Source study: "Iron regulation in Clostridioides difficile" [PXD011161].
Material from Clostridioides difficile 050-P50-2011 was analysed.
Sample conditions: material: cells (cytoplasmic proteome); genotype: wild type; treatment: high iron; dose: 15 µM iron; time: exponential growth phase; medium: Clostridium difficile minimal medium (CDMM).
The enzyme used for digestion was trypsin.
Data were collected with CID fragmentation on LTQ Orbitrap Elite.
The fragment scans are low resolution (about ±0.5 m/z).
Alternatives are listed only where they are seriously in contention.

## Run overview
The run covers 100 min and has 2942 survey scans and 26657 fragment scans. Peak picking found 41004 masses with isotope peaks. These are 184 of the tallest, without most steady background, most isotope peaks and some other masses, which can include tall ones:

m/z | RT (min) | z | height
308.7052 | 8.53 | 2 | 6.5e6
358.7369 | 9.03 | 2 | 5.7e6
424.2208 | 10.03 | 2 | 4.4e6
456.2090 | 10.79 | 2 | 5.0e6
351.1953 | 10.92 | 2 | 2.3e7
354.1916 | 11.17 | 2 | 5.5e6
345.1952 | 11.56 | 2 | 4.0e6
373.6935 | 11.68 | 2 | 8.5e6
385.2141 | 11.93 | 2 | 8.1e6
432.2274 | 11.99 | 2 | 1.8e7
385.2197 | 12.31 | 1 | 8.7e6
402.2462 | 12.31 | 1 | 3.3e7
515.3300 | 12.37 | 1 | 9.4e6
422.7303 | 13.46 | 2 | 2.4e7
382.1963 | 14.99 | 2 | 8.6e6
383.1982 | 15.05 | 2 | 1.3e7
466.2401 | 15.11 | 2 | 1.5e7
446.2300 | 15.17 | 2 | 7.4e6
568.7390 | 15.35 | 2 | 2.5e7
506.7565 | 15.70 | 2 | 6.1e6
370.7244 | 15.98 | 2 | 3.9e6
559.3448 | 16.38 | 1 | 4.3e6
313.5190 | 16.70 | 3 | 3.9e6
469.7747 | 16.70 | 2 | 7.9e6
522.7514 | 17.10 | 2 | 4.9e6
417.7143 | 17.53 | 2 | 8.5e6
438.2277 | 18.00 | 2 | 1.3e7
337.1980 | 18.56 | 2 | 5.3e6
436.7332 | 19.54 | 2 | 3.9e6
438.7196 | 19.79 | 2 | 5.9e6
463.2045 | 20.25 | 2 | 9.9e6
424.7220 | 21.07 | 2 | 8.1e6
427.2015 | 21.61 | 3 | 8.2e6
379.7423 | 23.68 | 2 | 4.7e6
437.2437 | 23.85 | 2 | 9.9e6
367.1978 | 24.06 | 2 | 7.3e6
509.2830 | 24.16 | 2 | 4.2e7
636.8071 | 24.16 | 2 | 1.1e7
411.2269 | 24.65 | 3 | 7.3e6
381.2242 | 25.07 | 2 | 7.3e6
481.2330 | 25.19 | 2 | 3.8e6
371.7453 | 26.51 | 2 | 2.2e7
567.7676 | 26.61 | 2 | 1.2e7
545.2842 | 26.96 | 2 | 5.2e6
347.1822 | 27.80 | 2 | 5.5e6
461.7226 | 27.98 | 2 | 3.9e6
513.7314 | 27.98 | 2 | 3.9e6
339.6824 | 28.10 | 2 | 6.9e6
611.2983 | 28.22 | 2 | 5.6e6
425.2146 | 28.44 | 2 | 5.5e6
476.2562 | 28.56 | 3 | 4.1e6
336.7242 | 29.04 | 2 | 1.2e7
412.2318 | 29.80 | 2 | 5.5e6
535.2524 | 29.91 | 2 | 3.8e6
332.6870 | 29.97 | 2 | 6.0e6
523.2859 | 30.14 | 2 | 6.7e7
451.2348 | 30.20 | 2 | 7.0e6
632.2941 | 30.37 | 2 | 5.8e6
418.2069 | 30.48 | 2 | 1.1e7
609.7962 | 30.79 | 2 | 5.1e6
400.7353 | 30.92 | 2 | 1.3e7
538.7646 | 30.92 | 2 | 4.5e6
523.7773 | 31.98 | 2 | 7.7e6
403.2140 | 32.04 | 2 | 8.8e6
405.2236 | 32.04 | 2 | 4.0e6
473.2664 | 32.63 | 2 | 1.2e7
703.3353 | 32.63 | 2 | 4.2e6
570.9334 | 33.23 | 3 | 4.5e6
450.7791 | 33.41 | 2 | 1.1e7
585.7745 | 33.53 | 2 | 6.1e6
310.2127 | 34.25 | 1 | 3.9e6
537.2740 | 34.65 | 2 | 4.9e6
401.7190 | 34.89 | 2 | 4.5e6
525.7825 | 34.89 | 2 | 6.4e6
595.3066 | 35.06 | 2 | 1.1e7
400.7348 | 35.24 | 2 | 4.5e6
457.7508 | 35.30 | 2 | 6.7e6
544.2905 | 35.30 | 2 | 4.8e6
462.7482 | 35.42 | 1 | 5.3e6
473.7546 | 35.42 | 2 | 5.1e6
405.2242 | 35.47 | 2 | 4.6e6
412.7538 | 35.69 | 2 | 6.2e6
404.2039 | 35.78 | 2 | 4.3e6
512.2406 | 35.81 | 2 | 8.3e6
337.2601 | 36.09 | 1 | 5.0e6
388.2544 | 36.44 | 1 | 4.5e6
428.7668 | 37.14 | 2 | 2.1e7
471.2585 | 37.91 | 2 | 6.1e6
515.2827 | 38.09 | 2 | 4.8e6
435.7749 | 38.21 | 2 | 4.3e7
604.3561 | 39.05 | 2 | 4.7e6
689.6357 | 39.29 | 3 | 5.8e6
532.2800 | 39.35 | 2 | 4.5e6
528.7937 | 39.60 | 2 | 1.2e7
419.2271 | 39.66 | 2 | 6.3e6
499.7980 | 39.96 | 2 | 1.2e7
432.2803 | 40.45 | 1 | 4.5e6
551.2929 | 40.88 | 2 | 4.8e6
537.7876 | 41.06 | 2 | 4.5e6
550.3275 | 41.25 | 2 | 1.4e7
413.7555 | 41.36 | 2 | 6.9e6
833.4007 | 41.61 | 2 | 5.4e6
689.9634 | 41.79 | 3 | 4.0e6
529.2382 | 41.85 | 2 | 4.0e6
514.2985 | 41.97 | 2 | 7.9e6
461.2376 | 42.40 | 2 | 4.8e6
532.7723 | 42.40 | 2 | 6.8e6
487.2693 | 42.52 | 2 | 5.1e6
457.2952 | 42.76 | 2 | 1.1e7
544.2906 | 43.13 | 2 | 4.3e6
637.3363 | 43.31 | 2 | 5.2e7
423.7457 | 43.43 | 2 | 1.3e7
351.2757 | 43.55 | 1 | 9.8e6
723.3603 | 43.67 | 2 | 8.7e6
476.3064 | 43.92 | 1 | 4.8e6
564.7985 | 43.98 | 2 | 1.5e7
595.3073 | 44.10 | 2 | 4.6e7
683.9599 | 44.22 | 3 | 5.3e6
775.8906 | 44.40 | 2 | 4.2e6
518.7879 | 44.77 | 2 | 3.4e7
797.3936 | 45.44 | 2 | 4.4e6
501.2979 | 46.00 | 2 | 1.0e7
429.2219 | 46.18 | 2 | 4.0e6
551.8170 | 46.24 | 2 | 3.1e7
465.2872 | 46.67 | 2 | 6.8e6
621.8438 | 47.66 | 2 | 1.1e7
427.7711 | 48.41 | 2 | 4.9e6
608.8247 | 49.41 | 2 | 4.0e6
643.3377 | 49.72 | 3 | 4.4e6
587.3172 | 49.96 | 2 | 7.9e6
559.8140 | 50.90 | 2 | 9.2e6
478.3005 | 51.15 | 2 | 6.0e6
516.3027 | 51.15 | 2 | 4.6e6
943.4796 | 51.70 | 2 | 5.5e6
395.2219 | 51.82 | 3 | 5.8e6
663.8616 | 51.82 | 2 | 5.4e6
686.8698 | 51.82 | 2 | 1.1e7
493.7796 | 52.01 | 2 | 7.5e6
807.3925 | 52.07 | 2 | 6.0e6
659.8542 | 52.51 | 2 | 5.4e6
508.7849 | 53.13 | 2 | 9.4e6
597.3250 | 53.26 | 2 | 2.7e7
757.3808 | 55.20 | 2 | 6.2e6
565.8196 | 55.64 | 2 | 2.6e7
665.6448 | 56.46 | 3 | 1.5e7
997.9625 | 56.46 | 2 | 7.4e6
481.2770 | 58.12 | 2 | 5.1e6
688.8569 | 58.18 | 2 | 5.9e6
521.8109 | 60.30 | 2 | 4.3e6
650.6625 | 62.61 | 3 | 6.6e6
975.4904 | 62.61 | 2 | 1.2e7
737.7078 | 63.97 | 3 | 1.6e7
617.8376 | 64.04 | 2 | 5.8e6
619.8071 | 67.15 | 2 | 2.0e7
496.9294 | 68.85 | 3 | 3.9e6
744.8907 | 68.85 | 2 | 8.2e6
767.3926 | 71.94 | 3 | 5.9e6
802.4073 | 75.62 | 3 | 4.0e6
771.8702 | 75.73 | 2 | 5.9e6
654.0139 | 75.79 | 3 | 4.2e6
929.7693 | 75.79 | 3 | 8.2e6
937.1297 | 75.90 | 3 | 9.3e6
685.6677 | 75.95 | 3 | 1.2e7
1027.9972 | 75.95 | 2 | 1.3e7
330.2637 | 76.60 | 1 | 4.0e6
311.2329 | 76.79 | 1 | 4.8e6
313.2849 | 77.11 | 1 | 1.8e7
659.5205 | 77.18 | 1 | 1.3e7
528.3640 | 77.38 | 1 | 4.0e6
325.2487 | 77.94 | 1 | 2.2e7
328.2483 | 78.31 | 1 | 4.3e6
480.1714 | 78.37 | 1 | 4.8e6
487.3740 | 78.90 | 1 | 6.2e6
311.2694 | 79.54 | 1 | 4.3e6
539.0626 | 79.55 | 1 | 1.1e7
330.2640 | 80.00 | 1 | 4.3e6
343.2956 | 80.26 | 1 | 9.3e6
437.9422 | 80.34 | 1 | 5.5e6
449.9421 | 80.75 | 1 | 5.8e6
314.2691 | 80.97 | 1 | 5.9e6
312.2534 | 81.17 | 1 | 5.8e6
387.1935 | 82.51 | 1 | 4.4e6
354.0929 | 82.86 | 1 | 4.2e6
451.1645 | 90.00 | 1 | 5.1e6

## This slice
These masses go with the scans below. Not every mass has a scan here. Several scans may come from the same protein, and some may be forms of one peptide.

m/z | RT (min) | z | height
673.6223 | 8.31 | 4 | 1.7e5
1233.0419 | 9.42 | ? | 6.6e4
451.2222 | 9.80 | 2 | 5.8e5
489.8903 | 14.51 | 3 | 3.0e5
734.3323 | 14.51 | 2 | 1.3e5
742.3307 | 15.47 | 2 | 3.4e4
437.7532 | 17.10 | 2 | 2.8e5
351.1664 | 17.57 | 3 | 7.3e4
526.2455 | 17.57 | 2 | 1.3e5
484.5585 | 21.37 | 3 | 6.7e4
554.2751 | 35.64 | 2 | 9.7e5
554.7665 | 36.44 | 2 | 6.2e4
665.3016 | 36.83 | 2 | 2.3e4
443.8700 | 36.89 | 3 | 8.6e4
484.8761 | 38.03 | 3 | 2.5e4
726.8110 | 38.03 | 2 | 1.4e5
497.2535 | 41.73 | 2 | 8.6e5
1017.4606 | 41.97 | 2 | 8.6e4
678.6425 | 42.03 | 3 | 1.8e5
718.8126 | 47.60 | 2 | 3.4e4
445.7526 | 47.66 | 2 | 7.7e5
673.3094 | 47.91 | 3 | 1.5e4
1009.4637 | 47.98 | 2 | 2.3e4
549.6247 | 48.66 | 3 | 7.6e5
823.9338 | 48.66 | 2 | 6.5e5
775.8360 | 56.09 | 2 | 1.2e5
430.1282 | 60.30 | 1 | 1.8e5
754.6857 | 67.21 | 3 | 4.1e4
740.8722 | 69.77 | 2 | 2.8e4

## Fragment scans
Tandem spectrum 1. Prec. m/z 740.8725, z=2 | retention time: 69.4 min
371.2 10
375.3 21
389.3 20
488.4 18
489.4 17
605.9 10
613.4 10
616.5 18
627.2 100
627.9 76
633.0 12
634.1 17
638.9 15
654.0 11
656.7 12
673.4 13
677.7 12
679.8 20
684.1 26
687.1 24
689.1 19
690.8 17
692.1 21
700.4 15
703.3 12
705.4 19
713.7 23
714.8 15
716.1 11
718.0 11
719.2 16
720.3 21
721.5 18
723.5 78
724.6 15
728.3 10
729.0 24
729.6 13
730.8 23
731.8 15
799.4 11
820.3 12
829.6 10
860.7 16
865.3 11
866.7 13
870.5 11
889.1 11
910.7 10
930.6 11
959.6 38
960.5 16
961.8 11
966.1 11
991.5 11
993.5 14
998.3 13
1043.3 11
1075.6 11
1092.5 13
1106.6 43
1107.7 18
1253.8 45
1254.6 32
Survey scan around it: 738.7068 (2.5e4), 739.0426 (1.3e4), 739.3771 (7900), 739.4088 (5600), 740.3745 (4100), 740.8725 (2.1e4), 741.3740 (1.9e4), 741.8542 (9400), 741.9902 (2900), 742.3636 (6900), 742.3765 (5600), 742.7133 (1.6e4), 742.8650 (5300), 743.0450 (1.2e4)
Sequence: NLFM(+15.99)DDLQVELK
Confidence: 99%
Protein: Fibronectin type III domain protein (NCTC13307_04848, A0A381KP94)
Explained peaks: 375.3 [b3+]; 389.3 [y3+]; 488.4 [y4+]; 616.5 [y5+]; 627.2 [y10++]; 684.1 [y11++]; 729.6 [y6+]; 959.6 [y8+]; 960.5 [y8+ 13C]; 993.5 [b8+]; 1075.6 [b9-NH3+]; 1092.5 [b9+]; 1106.6 [y9+]; 1107.7 [y9+ 13C]; 1253.8 [y10+]; 1254.6 [y10+ 13C]

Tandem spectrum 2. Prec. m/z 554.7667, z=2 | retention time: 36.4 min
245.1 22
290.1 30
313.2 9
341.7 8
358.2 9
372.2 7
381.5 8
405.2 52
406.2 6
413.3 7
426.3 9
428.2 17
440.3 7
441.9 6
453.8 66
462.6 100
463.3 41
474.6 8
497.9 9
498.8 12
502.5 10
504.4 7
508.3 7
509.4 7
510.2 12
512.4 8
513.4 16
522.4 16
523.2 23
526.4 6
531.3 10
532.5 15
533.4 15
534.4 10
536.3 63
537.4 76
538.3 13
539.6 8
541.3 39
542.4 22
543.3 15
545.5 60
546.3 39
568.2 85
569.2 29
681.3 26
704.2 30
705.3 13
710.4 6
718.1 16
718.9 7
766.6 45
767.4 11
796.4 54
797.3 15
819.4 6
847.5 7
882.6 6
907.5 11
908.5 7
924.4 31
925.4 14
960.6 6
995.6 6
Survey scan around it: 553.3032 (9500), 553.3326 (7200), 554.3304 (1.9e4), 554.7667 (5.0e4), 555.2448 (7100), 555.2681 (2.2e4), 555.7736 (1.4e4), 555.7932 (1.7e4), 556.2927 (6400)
Sequence: LAQDLYN(+0.98)DR
Confidence: 99%
Protein: Fibronectin type III domain protein (NCTC13307_04848, A0A381KP94)
Explained peaks: 290.1 [y2+]; 313.2 [b3+]; 405.2 [y3+]; 406.2 [y3+ 13C]; 428.2 [b4+]; 462.6 [y7++]; 523.2 [b5-H2O+]; 541.3 [b5+]; 545.5 [precursor-H2O++]; 568.2 [y4+]; 569.2 [y4+ 13C]; 681.3 [y5+]; 704.2 [b6+]; 705.3 [b6+ 13C]; 796.4 [y6+]; 797.3 [y6+ 13C]; 819.4 [b7+]; 924.4 [y7+]; 925.4 [y7+ 13C]; 995.6 [y8+]

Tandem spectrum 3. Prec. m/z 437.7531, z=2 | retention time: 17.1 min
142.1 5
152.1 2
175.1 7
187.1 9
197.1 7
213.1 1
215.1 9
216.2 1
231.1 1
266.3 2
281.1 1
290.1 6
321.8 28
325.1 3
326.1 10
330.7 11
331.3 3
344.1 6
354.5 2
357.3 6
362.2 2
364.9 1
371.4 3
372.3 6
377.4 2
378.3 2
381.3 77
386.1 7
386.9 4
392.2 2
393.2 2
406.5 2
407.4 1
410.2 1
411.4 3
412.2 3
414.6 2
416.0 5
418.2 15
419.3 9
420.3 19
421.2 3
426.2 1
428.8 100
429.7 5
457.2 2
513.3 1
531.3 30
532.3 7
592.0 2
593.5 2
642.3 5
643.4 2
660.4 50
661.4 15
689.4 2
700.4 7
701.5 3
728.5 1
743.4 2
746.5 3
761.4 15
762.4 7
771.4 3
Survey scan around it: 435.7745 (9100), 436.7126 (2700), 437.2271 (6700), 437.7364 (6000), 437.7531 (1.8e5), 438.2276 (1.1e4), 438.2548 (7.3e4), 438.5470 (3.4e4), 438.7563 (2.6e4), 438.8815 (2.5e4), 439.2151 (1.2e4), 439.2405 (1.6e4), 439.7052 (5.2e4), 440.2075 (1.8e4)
Sequence: ITELKDR
Confidence: 99%
Protein: Fibronectin type III domain protein (NCTC13307_04848, A0A381KP94)
Explained peaks: 175.1 [y1+]; 187.1 [a2+]; 197.1 [b2-H2O+]; 215.1 [b2+]; 290.1 [y2+]; 321.8 [y5-H2O++]; 326.1 [b3-H2O+]; 330.7 [y5++]; 344.1 [b3+]; 381.3 [y6++]; 418.2 [y3+]; 428.8 [precursor-H2O++]; 457.2 [b4+]; 531.3 [y4+]; 532.3 [y4+ 13C]; 642.3 [y5-H2O+]; 660.4 [y5+]; 661.4 [y5+ 13C]; 700.4 [b6+]; 701.5 [b6+ 13C]; 761.4 [y6+]; 762.4 [y6+ 13C]

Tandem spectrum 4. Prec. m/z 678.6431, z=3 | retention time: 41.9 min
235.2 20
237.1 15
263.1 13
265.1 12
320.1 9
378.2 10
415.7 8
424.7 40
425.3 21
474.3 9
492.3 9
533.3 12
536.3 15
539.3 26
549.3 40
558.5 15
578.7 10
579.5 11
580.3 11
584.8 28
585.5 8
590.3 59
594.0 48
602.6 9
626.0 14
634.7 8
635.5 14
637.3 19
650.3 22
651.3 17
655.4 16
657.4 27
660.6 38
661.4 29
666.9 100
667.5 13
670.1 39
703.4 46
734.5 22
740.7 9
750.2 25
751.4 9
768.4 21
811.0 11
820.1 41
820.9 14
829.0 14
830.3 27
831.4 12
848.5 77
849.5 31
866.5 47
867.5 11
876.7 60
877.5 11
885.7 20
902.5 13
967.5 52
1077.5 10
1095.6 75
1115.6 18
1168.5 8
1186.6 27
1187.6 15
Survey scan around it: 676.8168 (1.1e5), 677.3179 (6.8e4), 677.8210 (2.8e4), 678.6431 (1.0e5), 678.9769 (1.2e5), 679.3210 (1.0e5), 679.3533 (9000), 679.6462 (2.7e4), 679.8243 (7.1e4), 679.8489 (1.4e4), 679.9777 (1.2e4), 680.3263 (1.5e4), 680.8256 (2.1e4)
Sequence: TYIGTTESM(+15.99)DAPTTPNYR
Confidence: 99%
Protein: Fibronectin type III domain protein (NCTC13307_04848, A0A381KP94)
Explained peaks: 237.1 [a2+]; 265.1 [b2+]; 320.1 [y2-H2O+]; 378.2 [b3+]; 415.7 [y7-H2O++]; 424.7 [y7++]; 536.3 [b5+]; 549.3 [y4+]; 558.5 [b10++]; 594.0 [b11++]; 637.3 [b6+]; 650.3 [y5+]; 734.5 [b14-H2O++ or y6-NH3+]; 750.2 [y13++]; 829.0 [y15++]; 848.5 [y7+]; 849.5 [y7+ 13C]; 885.7 [y16++]; 902.5 [y8-NH3+]; 1115.6 [b10+]; 1168.5 [b11-H2O+]; 1186.6 [b11+]; 1187.6 [b11+ 13C]

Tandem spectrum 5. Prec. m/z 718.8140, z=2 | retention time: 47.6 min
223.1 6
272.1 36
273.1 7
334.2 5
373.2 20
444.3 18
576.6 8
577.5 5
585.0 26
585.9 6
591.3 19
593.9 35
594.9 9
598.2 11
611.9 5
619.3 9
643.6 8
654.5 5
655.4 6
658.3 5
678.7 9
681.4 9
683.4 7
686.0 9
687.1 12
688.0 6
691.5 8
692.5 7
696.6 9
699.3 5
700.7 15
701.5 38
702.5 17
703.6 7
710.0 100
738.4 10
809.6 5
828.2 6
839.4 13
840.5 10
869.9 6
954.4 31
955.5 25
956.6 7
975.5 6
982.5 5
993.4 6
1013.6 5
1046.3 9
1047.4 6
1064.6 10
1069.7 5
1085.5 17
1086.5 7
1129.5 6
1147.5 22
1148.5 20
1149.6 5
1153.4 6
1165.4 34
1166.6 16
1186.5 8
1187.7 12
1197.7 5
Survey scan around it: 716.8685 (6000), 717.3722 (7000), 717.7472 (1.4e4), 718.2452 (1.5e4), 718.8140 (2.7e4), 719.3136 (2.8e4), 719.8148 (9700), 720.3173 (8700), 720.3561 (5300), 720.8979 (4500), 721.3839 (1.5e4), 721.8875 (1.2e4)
Sequence: SYTMDTFM(+15.99)ATPR
Confidence: 99%
Protein: Fibronectin type III domain protein (NCTC13307_04848, A0A381KP94)
Explained peaks: 223.1 [a2+]; 272.1 [y2+]; 334.2 [b3-H2O+]; 373.2 [y3+]; 444.3 [y4+]; 585.0 [y10-H2O++]; 591.3 [y5+]; 593.9 [y10++]; 598.2 [b5+]; 699.3 [b6+]; 710.0 [precursor-H2O++]; 738.4 [y6+]; 828.2 [b7-H2O+]; 839.4 [y7+]; 954.4 [y8+]; 993.4 [b8+]; 1046.3 [b9-H2O+]; 1085.5 [y9+]; 1086.5 [y9+ 13C]; 1147.5 [b10-H2O+]; 1148.5 [b10-H2O+ 13C]; 1165.4 [b10+]; 1166.6 [b10+ 13C]; 1186.5 [y10+]

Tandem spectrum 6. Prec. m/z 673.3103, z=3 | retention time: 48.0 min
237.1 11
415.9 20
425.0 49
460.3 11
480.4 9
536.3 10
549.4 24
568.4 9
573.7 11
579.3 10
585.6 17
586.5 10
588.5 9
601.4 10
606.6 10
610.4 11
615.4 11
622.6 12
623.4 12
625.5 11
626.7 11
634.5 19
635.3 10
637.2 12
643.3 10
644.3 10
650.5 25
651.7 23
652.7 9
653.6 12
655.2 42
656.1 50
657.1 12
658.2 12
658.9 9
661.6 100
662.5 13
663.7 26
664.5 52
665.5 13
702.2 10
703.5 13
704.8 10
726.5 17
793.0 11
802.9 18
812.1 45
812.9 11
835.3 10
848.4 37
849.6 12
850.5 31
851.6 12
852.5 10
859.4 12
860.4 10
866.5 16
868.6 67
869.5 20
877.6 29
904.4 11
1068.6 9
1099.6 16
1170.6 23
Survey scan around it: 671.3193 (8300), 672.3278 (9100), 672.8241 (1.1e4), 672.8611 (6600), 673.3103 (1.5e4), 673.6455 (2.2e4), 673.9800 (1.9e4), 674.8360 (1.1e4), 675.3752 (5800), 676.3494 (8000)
Relative to scan 4, this peptide measures about 16.00 Da lighter. Shared peaks include scan 4's b5+, b6+, y4+, y5+, y7+ and y7++. Moved by the same mass, divided by the ion's charge: that scan's b10+ to 1099.6, b11+ to 1170.6, y16++ to 877.6.
Sequence: TYIGTTESMDAPTTPNYR
Confidence: 90%
Protein: Fibronectin type III domain protein (NCTC13307_04848, A0A381KP94)
Explained peaks: 237.1 [a2+]; 425.0 [y7++]; 536.3 [b5+]; 549.4 [y4+]; 625.5 [b12-H2O++]; 634.5 [b12++]; 637.2 [b6+]; 650.5 [y5+]; 812.1 [y15-H2O++]; 848.4 [y7+]; 849.6 [y7+ 13C]; 868.6 [y16-H2O++]; 877.6 [y16++]; 1099.6 [b10+]; 1170.6 [b11+]

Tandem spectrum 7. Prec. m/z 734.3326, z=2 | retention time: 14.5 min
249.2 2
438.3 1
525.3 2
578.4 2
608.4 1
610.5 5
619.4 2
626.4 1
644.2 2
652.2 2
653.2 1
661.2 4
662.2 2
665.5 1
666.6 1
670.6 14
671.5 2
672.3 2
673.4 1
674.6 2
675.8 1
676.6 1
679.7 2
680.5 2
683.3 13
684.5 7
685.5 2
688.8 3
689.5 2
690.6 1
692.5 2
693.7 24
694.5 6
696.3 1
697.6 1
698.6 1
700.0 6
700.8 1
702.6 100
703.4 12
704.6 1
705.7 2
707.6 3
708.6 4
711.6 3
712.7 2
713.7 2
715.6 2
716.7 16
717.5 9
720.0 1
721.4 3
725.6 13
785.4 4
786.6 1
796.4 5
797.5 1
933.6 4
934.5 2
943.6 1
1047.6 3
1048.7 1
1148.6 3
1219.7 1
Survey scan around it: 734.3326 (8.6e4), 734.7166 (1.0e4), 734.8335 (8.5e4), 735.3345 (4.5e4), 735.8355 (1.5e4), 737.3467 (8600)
Sequence: M(+15.99)TATNHLGTSGM(+15.99)SK
Confidence: 99%
Protein: Fibronectin type III domain protein (NCTC13307_04848, A0A381KP94)
Explained peaks: 525.3 [y5+]; 610.5 [y12++]; 672.3 [b6+]; 683.3 [y7+]; 725.6 [precursor-H2O++]; 785.4 [b7+]; 786.6 [b7+ 13C]; 796.4 [y8+]; 797.5 [y8+ 13C]; 933.6 [y9+]; 934.5 [y9+ 13C]; 1047.6 [y10+]; 1048.7 [y10+ 13C]; 1148.6 [y11+]

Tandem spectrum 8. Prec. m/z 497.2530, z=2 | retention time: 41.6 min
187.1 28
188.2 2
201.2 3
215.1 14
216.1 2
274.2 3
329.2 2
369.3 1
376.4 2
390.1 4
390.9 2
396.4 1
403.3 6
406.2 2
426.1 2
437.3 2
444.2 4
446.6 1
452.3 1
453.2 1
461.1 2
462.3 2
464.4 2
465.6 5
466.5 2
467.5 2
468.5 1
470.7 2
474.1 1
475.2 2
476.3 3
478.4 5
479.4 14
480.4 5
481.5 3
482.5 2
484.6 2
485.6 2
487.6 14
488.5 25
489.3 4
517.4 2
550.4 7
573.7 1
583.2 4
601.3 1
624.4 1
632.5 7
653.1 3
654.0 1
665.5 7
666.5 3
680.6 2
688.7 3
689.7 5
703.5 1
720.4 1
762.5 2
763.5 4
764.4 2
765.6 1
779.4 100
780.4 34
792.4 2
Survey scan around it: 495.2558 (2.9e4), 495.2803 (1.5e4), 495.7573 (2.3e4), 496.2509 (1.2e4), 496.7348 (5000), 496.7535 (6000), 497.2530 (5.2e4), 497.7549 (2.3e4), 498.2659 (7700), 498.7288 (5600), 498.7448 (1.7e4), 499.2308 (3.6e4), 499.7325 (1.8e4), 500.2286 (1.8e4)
Sequence: TINDFEVR
Confidence: 99%
Protein: Fibronectin type III domain protein (NCTC13307_04848, A0A381KP94)
Explained peaks: 187.1 [a2+]; 215.1 [b2+]; 274.2 [y2+]; 329.2 [b3+]; 403.3 [y3+]; 444.2 [b4+]; 488.5 [precursor-H2O++]; 550.4 [y4+]; 665.5 [y5+]; 666.5 [y5+ 13C]; 779.4 [y6+]; 780.4 [y6+ 13C]

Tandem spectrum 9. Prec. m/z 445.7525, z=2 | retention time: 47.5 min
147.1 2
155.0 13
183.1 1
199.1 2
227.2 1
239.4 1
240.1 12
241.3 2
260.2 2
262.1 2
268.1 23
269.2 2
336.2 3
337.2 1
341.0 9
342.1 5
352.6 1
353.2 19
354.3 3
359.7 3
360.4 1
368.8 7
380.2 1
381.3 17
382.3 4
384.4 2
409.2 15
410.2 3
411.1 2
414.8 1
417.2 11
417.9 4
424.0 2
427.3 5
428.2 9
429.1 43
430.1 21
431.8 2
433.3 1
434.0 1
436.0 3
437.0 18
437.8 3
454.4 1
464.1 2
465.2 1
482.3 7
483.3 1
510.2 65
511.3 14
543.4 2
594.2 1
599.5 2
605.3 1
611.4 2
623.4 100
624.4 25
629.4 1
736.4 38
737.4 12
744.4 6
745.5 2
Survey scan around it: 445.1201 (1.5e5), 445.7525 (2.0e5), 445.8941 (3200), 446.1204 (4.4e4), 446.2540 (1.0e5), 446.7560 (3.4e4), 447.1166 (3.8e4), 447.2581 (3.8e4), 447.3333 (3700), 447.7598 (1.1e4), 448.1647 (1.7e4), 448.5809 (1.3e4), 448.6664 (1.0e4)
Sequence: GPIITFDK
Confidence: 99%
Protein: Fibronectin type III domain protein (NCTC13307_04848, A0A381KP94)
Explained peaks: 155.0 [b2+]; 240.1 [a3+]; 262.1 [y2+]; 268.1 [b3+]; 353.2 [a4+]; 359.7 [y6-H2O++]; 368.8 [y6++]; 381.3 [b4+]; 382.3 [b4+ 13C]; 409.2 [y3+]; 410.2 [y3+ 13C]; 417.2 [y7++]; 437.0 [precursor-H2O++]; 482.3 [b5+]; 483.3 [b5+ 13C]; 510.2 [y4+]; 511.3 [y4+ 13C]; 623.4 [y5+]; 624.4 [y5+ 13C]; 736.4 [y6+]; 737.4 [y6+ 13C]; 744.4 [b7+]; 745.5 [b7+ 13C]

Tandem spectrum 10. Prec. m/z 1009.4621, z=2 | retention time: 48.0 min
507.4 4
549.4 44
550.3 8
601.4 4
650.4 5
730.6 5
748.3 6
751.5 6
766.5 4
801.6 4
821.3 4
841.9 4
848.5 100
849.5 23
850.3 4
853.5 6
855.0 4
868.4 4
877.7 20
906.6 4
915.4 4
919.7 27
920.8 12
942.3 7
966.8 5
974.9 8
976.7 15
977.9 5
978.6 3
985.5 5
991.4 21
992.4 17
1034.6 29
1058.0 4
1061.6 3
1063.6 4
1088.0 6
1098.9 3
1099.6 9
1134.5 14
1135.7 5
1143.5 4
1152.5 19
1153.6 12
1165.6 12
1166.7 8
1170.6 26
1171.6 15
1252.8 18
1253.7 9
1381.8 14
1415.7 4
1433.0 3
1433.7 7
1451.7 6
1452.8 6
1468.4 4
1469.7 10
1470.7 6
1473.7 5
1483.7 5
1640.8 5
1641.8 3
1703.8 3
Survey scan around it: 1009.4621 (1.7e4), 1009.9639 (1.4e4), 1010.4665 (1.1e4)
The same neutral mass as scan 6, at another charge and at about the same time. Recurring here: that scan's b10+, b11+, y4+, y5+, y7+ and y16++.
Sequence: TYIGTTESMDAPTTPNYR
Confidence: 99%
Protein: Fibronectin type III domain protein (NCTC13307_04848, A0A381KP94)
Explained peaks: 549.4 [y4+]; 550.3 [y4+ 13C]; 650.4 [y5+]; 751.5 [y6+]; 766.5 [b7+]; 848.5 [y7+]; 849.5 [y7+ 13C]; 853.5 [b8+]; 877.7 [y16++]; 919.7 [y8+]; 920.8 [y8+ 13C]; 1034.6 [y9+]; 1099.6 [b10+]; 1152.5 [b11-H2O+]; 1153.6 [b11-H2O+ 13C]; 1165.6 [y10+]; 1166.7 [y10+ 13C]; 1170.6 [b11+]; 1171.6 [b11+ 13C]; 1252.8 [y11+]; 1253.7 [y11+ 13C]; 1381.8 [y12+]; 1451.7 [b14-H2O+]; 1452.8 [b14-H2O+ 13C]; 1469.7 [b14+]; 1470.7 [b14+ 13C]; 1640.8 [y15+]; 1641.8 [y15+ 13C]

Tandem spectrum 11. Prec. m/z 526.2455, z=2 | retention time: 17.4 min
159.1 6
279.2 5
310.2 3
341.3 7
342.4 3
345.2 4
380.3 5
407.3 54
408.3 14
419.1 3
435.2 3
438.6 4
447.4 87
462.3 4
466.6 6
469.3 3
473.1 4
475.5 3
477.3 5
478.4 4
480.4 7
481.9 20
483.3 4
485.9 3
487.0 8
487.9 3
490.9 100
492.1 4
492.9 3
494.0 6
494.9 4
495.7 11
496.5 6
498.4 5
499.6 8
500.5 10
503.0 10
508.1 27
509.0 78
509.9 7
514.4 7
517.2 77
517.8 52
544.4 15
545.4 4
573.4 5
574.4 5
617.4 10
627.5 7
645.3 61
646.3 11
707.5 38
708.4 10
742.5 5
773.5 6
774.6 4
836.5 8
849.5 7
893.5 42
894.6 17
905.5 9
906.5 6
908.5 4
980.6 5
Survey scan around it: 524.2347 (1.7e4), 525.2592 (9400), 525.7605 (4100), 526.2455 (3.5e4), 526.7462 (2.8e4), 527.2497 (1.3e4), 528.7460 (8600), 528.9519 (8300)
Sequence: ASGEYHPYK
Confidence: 99%
Protein: Fibronectin type III domain protein (NCTC13307_04848, A0A381KP94)
Explained peaks: 159.1 [b2+]; 310.2 [y2+]; 345.2 [b4+]; 407.3 [y3+]; 408.3 [y3+ 13C]; 447.4 [y7++]; 481.9 [y8-H2O++]; 490.9 [y8++]; 508.1 [b5+]; 517.2 [precursor-H2O++]; 544.4 [y4+]; 545.4 [y4+ 13C]; 617.4 [a6+]; 645.3 [b6+]; 646.3 [b6+ 13C]; 707.5 [y5+]; 708.4 [y5+ 13C]; 742.5 [b7+]; 836.5 [y6+]; 893.5 [y7+]; 894.6 [y7+ 13C]; 905.5 [b8+]; 906.5 [b8+ 13C]; 980.6 [y8+]

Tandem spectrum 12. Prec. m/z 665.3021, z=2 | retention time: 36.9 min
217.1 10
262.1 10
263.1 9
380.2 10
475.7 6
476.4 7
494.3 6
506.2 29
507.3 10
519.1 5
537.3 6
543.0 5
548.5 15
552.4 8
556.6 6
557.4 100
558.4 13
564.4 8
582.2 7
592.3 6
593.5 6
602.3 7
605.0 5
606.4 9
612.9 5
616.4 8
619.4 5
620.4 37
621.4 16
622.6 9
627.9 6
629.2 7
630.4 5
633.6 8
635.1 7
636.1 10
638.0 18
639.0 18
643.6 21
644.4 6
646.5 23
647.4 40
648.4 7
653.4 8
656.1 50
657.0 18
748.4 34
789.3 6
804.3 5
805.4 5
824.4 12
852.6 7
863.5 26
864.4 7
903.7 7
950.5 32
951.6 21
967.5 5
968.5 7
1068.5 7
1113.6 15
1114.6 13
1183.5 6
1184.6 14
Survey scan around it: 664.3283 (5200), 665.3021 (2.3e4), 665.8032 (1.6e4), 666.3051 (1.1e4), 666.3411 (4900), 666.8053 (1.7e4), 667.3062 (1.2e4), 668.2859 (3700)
Sequence: SEYSDKNPFDK
Confidence: 99%
Protein: Fibronectin type III domain protein (NCTC13307_04848, A0A381KP94)
Explained peaks: 217.1 [b2+]; 262.1 [y2+]; 380.2 [b3+]; 506.2 [y4+]; 507.3 [y4+ 13C]; 548.5 [y9-H2O++]; 557.4 [y9++]; 564.4 [b5-H2O+]; 582.2 [b5+]; 602.3 [y5-H2O+]; 620.4 [y5+]; 621.4 [y5+ 13C]; 656.1 [precursor-H2O++]; 748.4 [y6+]; 824.4 [b7+]; 863.5 [y7+]; 864.4 [y7+ 13C]; 950.5 [y8+]; 951.6 [y8+ 13C]; 1068.5 [b9+]; 1113.6 [y9+]; 1114.6 [y9+ 13C]; 1183.5 [b10+]

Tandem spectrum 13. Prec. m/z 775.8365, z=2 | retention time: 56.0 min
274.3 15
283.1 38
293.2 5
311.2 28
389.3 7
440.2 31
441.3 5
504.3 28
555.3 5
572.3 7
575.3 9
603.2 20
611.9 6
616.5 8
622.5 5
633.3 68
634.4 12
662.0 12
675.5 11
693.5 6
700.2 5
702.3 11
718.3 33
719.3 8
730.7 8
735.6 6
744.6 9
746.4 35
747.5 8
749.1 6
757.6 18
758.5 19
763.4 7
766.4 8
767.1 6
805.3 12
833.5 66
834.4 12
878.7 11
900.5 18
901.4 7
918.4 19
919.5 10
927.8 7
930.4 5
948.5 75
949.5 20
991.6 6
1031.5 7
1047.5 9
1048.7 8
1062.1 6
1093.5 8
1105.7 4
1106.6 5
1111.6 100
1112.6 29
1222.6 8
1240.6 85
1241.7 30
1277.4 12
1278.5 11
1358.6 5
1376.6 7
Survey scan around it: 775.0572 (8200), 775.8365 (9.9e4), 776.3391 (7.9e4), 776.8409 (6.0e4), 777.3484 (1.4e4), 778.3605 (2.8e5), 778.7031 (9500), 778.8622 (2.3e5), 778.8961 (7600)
Sequence: FYEYDSIEDDVR
Confidence: 99%
Protein: Fibronectin type III domain protein (NCTC13307_04848, A0A381KP94)
Explained peaks: 274.3 [y2+]; 283.1 [a2+]; 293.2 [b2-H2O+]; 311.2 [b2+]; 389.3 [y3+]; 440.2 [b3+]; 441.3 [b3+ 13C]; 504.3 [y4+]; 575.3 [a4+]; 603.2 [b4+]; 611.9 [y10-H2O++]; 633.3 [y5+]; 634.4 [y5+ 13C]; 700.2 [b5-H2O+]; 702.3 [y11++]; 718.3 [b5+]; 719.3 [b5+ 13C]; 746.4 [y6+]; 747.5 [y6+ 13C]; 767.1 [precursor-H2O++]; 805.3 [b6+]; 833.5 [y7+]; 834.4 [y7+ 13C]; 900.5 [b7-H2O+]; 901.4 [b7-H2O+ 13C]; 918.4 [b7+]; 919.5 [b7+ 13C]; 930.4 [y8-H2O+]; 948.5 [y8+]; 949.5 [y8+ 13C]; 1047.5 [b8+]; 1093.5 [y9-H2O+]; 1111.6 [y9+]; 1112.6 [y9+ 13C]; 1222.6 [y10-H2O+]; 1240.6 [y10+]; 1241.7 [y10+ 13C]; 1277.4 [b10+]; 1278.5 [b10+ 13C]; 1358.6 [b11-H2O+]; 1376.6 [b11+]

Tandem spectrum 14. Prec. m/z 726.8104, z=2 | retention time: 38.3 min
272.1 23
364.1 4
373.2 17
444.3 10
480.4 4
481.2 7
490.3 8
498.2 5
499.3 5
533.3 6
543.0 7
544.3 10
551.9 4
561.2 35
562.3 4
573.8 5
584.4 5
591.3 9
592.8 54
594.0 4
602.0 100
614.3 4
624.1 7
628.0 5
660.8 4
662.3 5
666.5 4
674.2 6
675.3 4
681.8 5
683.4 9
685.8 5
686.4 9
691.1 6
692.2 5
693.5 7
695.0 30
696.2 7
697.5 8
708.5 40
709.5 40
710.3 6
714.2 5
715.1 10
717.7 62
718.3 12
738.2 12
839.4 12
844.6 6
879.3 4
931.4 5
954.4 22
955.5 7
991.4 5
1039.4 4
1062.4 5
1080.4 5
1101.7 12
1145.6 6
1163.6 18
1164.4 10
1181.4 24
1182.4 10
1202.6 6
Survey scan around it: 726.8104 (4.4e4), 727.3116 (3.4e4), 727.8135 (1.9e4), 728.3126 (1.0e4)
Compared with scan 5, this peptide measures about 15.99 Da heavier. Recurring here: that scan's y2+, y3+, y4+, y5+, y6+, y7+ and y8+. Shifted by that mass, divided by the ion's charge: scan 5's b5+ to 614.3, b6+ to 715.1, b10+ to 1181.4, y10+ to 1202.6, y10++ to 602.0.
Sequence: SYTM(+15.99)DTFM(+15.99)ATPR
Confidence: 99%
Protein: Fibronectin type III domain protein (NCTC13307_04848, A0A381KP94)
Explained peaks: 272.1 [y2+]; 373.2 [y3+]; 444.3 [y4+]; 481.2 [b4-H2O+]; 499.3 [b4+]; 591.3 [y5+]; 592.8 [y10-H2O++]; 602.0 [y10++]; 614.3 [b5+]; 683.4 [y11++]; 715.1 [b6+]; 717.7 [precursor-H2O++]; 738.2 [y6+]; 839.4 [y7+]; 954.4 [y8+]; 955.5 [y8+ 13C]; 991.4 [b8-H2O+]; 1062.4 [b9-H2O+]; 1080.4 [b9+]; 1163.6 [b10-H2O+]; 1164.4 [b10-H2O+ 13C]; 1181.4 [b10+]; 1182.4 [b10+ 13C]; 1202.6 [y10+]

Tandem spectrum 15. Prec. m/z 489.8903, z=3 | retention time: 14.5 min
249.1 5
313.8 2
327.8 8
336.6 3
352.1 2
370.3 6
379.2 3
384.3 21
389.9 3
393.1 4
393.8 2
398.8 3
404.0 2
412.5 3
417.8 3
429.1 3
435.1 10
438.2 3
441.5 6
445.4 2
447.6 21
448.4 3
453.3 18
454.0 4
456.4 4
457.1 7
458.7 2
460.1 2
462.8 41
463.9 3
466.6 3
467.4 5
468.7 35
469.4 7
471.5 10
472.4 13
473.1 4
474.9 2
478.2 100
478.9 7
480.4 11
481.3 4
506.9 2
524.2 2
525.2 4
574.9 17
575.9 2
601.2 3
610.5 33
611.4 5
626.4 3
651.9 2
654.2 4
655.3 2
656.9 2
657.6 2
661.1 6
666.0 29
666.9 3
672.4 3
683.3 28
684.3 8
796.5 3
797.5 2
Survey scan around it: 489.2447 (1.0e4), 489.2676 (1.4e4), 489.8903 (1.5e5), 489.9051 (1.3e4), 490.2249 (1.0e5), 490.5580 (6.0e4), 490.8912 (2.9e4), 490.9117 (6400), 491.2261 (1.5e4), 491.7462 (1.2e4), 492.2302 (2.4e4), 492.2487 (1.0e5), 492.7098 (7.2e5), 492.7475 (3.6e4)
The same neutral mass as scan 7, at another charge and at about the same time. Recurring here: that scan's b6+, y5+, y7+, y8+ and y12++.
Sequence: M(+15.99)TATNHLGTSGM(+15.99)SK
Confidence: 99%
Protein: Fibronectin type III domain protein (NCTC13307_04848, A0A381KP94)
Explained peaks: 249.1 [b2+]; 384.3 [b7-H2O++]; 435.1 [y13-H2O+++]; 438.2 [y4+]; 472.4 [b9++]; 525.2 [y5+]; 574.9 [y11++]; 610.5 [y12++]; 626.4 [y6+]; 672.4 [b6+]; 683.3 [y7+]; 684.3 [y7+ 13C]; 796.5 [y8+]; 797.5 [y8+ 13C]

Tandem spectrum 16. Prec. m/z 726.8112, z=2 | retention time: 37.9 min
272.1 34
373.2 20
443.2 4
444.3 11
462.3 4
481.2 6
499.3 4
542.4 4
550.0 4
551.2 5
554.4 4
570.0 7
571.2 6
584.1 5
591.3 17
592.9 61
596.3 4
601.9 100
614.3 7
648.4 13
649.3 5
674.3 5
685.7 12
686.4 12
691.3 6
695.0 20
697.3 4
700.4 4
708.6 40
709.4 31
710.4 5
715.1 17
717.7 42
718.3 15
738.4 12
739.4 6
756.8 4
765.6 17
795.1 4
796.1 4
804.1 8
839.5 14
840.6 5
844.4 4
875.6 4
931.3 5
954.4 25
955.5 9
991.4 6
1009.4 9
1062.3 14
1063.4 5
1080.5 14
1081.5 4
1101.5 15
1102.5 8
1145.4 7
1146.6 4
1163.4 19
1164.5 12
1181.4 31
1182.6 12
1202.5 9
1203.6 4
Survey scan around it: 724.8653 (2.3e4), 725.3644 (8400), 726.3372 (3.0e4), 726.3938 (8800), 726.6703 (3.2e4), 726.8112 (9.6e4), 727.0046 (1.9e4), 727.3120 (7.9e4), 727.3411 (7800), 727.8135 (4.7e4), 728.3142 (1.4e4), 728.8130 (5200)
The same precursor as scan 14 and at about the same time. The peaks in common include that scan's y3+, y4+, y5+, y6+, y7+, y8+, y10+ and y10++.
Sequence: SYTM(+15.99)DTFM(+15.99)ATPR
Confidence: 99%
Protein: Fibronectin type III domain protein (NCTC13307_04848, A0A381KP94)
Explained peaks: 272.1 [y2+]; 373.2 [y3+]; 444.3 [y4+]; 481.2 [b4-H2O+]; 499.3 [b4+]; 551.2 [y9++]; 591.3 [y5+]; 592.9 [y10-H2O++]; 596.3 [b5-H2O+]; 601.9 [y10++]; 614.3 [b5+]; 697.3 [b6-H2O+]; 717.7 [precursor-H2O++]; 738.4 [y6+]; 739.4 [y6+ 13C]; 839.5 [y7+]; 840.6 [y7+ 13C]; 844.4 [b7-H2O+]; 954.4 [y8+]; 955.5 [y8+ 13C]; 991.4 [b8-H2O+]; 1009.4 [b8+]; 1062.3 [b9-H2O+]; 1063.4 [b9-H2O+ 13C]; 1080.5 [b9+]; 1081.5 [b9+ 13C]; 1101.5 [y9+]; 1102.5 [y9+ 13C]; 1163.4 [b10-H2O+]; 1164.5 [b10-H2O+ 13C]; 1181.4 [b10+]; 1182.6 [b10+ 13C]; 1202.5 [y10+]; 1203.6 [y10+ 13C]

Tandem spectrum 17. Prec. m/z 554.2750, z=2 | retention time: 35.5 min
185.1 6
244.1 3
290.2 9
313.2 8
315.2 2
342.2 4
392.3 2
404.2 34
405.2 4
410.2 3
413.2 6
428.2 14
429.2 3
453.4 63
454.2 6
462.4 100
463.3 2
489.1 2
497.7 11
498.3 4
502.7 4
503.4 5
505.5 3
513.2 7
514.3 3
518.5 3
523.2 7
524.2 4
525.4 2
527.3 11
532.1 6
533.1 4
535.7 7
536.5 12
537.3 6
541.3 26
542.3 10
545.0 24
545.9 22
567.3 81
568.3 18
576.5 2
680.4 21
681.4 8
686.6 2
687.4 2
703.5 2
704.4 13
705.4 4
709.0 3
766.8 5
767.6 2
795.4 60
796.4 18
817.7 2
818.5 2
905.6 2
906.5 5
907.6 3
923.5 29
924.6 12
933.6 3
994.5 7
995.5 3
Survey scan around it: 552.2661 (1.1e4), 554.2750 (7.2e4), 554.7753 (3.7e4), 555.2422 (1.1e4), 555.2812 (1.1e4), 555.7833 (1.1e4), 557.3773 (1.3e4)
Relative to scan 2, the neutral mass is about 0.98 Da lighter. Shared peaks include that scan's b3+, b4+, b5+, b6+, y2+ and y7++.
Sequence: LAQDLYNDR
Confidence: 99%
Protein: Fibronectin type III domain protein (NCTC13307_04848, A0A381KP94)
Explained peaks: 185.1 [b2+]; 290.2 [y2+]; 313.2 [b3+]; 404.2 [y3+]; 405.2 [y3+ 13C]; 410.2 [b4-H2O+]; 428.2 [b4+]; 429.2 [b4+ 13C]; 453.4 [y7-H2O++]; 462.4 [y7++]; 497.7 [y8++]; 523.2 [b5-H2O+]; 541.3 [b5+]; 542.3 [b5+ 13C]; 567.3 [y4+]; 568.3 [y4+ 13C]; 680.4 [y5+]; 681.4 [y5+ 13C]; 687.4 [b6-NH3+]; 704.4 [b6+]; 705.4 [b6+ 13C]; 795.4 [y6+]; 796.4 [y6+ 13C]; 818.5 [b7+]; 906.5 [y7-NH3+]; 907.6 [y7-NH3+ 13C]; 923.5 [y7+]; 924.6 [y7+ 13C]; 933.6 [b8+]; 994.5 [y8+]; 995.5 [y8+ 13C]

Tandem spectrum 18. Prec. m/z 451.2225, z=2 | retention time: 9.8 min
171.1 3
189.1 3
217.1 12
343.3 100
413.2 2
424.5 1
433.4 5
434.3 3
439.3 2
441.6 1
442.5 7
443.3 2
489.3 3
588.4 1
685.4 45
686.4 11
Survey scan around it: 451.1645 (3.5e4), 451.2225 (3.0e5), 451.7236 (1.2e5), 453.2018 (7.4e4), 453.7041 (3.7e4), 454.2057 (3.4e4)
Sequence: TDPVNNNK
Confidence: 90%
Protein: Fibronectin type III domain protein (NCTC13307_04848, A0A381KP94)
Explained peaks: 189.1 [a2+]; 217.1 [b2+]; 343.3 [y6++]; 413.2 [b4+]; 442.5 [precursor-H2O++]; 489.3 [y4+]; 685.4 [y6+]; 686.4 [y6+ 13C]

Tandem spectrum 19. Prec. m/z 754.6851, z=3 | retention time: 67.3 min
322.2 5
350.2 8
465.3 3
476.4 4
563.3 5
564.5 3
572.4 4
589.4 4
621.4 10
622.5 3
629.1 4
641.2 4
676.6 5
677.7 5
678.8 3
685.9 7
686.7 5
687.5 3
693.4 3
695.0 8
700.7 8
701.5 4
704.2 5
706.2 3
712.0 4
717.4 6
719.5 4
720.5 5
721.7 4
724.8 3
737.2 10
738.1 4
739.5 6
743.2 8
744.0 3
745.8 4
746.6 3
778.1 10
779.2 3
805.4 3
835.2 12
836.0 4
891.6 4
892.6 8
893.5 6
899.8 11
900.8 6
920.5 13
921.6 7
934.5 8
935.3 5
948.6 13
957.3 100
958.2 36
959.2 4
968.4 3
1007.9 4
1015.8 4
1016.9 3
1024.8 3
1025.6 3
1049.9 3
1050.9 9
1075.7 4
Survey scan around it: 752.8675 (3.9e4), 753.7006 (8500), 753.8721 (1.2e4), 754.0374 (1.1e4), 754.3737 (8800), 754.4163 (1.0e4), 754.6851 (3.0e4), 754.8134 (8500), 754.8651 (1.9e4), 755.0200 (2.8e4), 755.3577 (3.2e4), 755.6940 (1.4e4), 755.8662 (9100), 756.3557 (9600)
Sequence: YWDENGQLHNLGDVPFETK
Confidence: 99%
Protein: Fibronectin type III domain protein (NCTC13307_04848, A0A381KP94)
Explained peaks: 322.2 [a2+]; 350.2 [b2+]; 465.3 [b3+]; 621.4 [y5+]; 622.5 [y5+ 13C]; 720.5 [y6+]; 737.2 [a6+]; 778.1 [y14++]; 835.2 [y15++]; 892.6 [y8+]; 899.8 [y16++]; 934.5 [b16-H2O++]; 957.3 [y17++]

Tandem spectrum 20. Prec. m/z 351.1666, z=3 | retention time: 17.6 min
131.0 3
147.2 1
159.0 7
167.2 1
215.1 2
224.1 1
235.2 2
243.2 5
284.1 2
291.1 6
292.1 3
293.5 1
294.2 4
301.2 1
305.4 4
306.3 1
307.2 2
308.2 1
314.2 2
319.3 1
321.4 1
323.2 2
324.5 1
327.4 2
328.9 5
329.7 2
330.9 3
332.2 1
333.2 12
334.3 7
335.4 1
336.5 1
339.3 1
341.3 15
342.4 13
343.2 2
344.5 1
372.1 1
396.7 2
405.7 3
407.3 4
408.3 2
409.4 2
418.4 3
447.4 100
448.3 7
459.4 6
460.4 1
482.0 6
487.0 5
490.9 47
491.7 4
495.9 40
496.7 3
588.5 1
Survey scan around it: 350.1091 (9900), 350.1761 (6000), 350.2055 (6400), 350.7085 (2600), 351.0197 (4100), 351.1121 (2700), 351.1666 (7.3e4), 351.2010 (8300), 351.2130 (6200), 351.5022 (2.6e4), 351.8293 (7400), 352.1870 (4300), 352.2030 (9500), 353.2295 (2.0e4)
Same neutral mass as scan 11, at another charge and at about the same time. Recurring here: that scan's b2+, y3+, y7++ and y8++.
Sequence: ASGEYHPYK
Confidence: 95%
Protein: Fibronectin type III domain protein (NCTC13307_04848, A0A381KP94)
Explained peaks: 159.0 [b2+]; 323.2 [b6++]; 407.3 [y3+]; 447.4 [y7++]; 490.9 [y8++]

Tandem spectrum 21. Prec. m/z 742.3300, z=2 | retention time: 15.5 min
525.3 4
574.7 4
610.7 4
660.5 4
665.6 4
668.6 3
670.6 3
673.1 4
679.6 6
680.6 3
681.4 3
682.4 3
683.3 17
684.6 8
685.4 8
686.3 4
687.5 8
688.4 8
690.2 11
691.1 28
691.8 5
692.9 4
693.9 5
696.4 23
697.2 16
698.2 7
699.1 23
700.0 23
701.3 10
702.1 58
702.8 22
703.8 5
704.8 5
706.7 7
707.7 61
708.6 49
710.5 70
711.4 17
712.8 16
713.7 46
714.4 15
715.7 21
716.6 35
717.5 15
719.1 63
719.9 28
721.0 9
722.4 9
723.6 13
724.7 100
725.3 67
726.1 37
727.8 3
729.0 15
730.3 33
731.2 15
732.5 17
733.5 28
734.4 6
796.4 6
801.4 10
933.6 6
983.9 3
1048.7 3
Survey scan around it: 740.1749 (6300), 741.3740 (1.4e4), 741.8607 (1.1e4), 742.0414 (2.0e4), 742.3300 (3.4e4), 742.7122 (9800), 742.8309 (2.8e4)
Sequence: M(+31.99)TATNHLGTSGM(+15.99)SK
Confidence: 40%
Protein: Fibronectin type III domain protein (NCTC13307_04848, A0A381KP94), if the peptide is right
Explained peaks: 525.3 [y5+]; 683.3 [y7+]; 733.5 [precursor-H2O++]; 796.4 [y8+]; 801.4 [b7+]; 933.6 [y9+]

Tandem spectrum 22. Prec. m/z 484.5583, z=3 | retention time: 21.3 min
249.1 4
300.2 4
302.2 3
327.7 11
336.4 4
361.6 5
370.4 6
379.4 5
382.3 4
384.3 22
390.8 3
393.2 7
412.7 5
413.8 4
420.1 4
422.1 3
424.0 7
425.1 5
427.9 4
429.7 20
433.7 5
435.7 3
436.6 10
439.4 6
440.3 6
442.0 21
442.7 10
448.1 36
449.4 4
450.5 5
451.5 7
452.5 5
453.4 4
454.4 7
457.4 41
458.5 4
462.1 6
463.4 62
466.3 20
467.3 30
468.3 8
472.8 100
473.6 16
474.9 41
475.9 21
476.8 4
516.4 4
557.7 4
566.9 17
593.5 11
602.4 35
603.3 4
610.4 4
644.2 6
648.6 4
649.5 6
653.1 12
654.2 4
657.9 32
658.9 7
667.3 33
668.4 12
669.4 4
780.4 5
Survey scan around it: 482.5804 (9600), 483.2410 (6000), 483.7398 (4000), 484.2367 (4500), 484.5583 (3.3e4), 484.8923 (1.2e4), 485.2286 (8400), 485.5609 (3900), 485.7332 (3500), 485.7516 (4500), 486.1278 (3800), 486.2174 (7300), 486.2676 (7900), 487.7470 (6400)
Compared with scan 15, the neutral mass is about 16.00 Da lighter. The peaks in common include that scan's b2+. Moved by the same mass, divided by the ion's charge: that scan's y7+ to 667.3, y8+ to 780.4, y11++ to 566.9, y12++ to 602.4.
Sequence: M(+15.99)TATNHLGTSGMSK
Confidence: 99%
Protein: Fibronectin type III domain protein (NCTC13307_04848, A0A381KP94)
Explained peaks: 249.1 [b2+]; 384.3 [b7-H2O++]; 463.4 [b9-H2O++]; 566.9 [y11++]; 593.5 [y12-H2O++]; 602.4 [y12++]; 653.1 [y13++ or b13++]; 667.3 [y7+]; 668.4 [y7+ 13C]; 780.4 [y8+]

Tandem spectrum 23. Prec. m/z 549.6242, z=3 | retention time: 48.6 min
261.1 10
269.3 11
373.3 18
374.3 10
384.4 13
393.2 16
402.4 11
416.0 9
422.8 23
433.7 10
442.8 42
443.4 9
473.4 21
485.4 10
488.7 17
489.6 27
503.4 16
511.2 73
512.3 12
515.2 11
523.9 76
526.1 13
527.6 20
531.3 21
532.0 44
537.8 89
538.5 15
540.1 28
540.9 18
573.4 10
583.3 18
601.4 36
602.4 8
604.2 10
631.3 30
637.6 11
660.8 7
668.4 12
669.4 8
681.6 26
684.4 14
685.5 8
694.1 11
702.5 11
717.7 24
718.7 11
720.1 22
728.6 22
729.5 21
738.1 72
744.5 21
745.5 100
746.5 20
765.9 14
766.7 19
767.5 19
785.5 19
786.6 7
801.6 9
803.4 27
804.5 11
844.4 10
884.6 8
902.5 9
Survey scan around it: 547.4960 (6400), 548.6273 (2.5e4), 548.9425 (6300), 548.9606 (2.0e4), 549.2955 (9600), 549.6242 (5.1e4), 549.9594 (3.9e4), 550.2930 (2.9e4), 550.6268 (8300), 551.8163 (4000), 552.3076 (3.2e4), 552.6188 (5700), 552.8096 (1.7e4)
Sequence: ATLTDVTTVNQEINK
Confidence: 99%
Protein: Fibronectin type III domain protein (NCTC13307_04848, A0A381KP94)
Explained peaks: 261.1 [y2+]; 402.4 [b8++]; 422.8 [y7++]; 442.8 [b9-H2O++]; 473.4 [y8++]; 503.4 [y4+]; 523.9 [y9++]; 583.3 [b6-H2O+]; 601.4 [b6+]; 602.4 [b6+ 13C]; 631.3 [y5+]; 637.6 [b12++]; 681.6 [y12++]; 694.1 [b13++]; 702.5 [b7+]; 738.1 [y13++]; 745.5 [y6+]; 746.5 [y6+ 13C]; 803.4 [b8+]; 804.5 [b8+ 13C]; 844.4 [y7+]; 884.6 [b9-H2O+]; 902.5 [b9+]

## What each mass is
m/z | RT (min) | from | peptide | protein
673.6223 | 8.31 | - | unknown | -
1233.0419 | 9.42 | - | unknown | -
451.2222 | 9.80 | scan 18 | TDPVNNNK | Fibronectin type III domain protein (A0A381KP94)
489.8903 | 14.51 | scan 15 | M(+15.99)TATNHLGTSGM(+15.99)SK | Fibronectin type III domain protein (A0A381KP94)
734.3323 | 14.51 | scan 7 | M(+15.99)TATNHLGTSGM(+15.99)SK | Fibronectin type III domain protein (A0A381KP94)
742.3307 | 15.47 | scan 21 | M(+31.99)TATNHLGTSGM(+15.99)SK (only a guess) | Fibronectin type III domain protein (A0A381KP94), if the peptide is right
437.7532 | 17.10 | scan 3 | ITELKDR | Fibronectin type III domain protein (A0A381KP94)
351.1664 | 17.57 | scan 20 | ASGEYHPYK | Fibronectin type III domain protein (A0A381KP94)
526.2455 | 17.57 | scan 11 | ASGEYHPYK | Fibronectin type III domain protein (A0A381KP94)
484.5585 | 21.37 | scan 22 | M(+15.99)TATNHLGTSGMSK | Fibronectin type III domain protein (A0A381KP94)
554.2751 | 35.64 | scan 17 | LAQDLYNDR | Fibronectin type III domain protein (A0A381KP94)
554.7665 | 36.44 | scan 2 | LAQDLYN(+0.98)DR | Fibronectin type III domain protein (A0A381KP94)
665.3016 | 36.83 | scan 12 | SEYSDKNPFDK | Fibronectin type III domain protein (A0A381KP94)
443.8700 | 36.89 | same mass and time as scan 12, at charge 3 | SEYSDKNPFDK | Fibronectin type III domain protein (A0A381KP94)
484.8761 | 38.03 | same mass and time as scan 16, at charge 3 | SYTM(+15.99)DTFM(+15.99)ATPR | Fibronectin type III domain protein (A0A381KP94)
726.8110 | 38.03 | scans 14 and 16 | SYTM(+15.99)DTFM(+15.99)ATPR | Fibronectin type III domain protein (A0A381KP94)
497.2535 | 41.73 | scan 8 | TINDFEVR | Fibronectin type III domain protein (A0A381KP94)
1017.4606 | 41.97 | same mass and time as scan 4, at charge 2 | TYIGTTESM(+15.99)DAPTTPNYR | Fibronectin type III domain protein (A0A381KP94)
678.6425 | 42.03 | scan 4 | TYIGTTESM(+15.99)DAPTTPNYR | Fibronectin type III domain protein (A0A381KP94)
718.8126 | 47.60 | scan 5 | SYTMDTFM(+15.99)ATPR | Fibronectin type III domain protein (A0A381KP94)
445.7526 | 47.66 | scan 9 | GPIITFDK | Fibronectin type III domain protein (A0A381KP94)
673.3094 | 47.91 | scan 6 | TYIGTTESMDAPTTPNYR | Fibronectin type III domain protein (A0A381KP94)
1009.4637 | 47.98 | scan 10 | TYIGTTESMDAPTTPNYR | Fibronectin type III domain protein (A0A381KP94)
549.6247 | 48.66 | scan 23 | ATLTDVTTVNQEINK | Fibronectin type III domain protein (A0A381KP94)
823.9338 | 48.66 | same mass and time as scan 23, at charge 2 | ATLTDVTTVNQEINK | Fibronectin type III domain protein (A0A381KP94)
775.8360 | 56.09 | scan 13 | FYEYDSIEDDVR | Fibronectin type III domain protein (A0A381KP94)
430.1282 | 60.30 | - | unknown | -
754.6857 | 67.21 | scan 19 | YWDENGQLHNLGDVPFETK | Fibronectin type III domain protein (A0A381KP94)
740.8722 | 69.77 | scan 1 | NLFM(+15.99)DDLQVELK | Fibronectin type III domain protein (A0A381KP94)

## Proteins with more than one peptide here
- Scans 1, 2, 3, 4, 5, 6, 7, 8, 9, 10, 11, 12, 13, 14, 15, 16, 17, 18, 19, 20, 22 and 23: 14 peptides of Fibronectin type III domain protein (NCTC13307_04848, A0A381KP94). These scans cover residues 639-670, 700-710, 736-755, 762-796, 830-853, 861-867, 874-882 and 891-914 of its 1925 residues. Scan 21 may belong here too.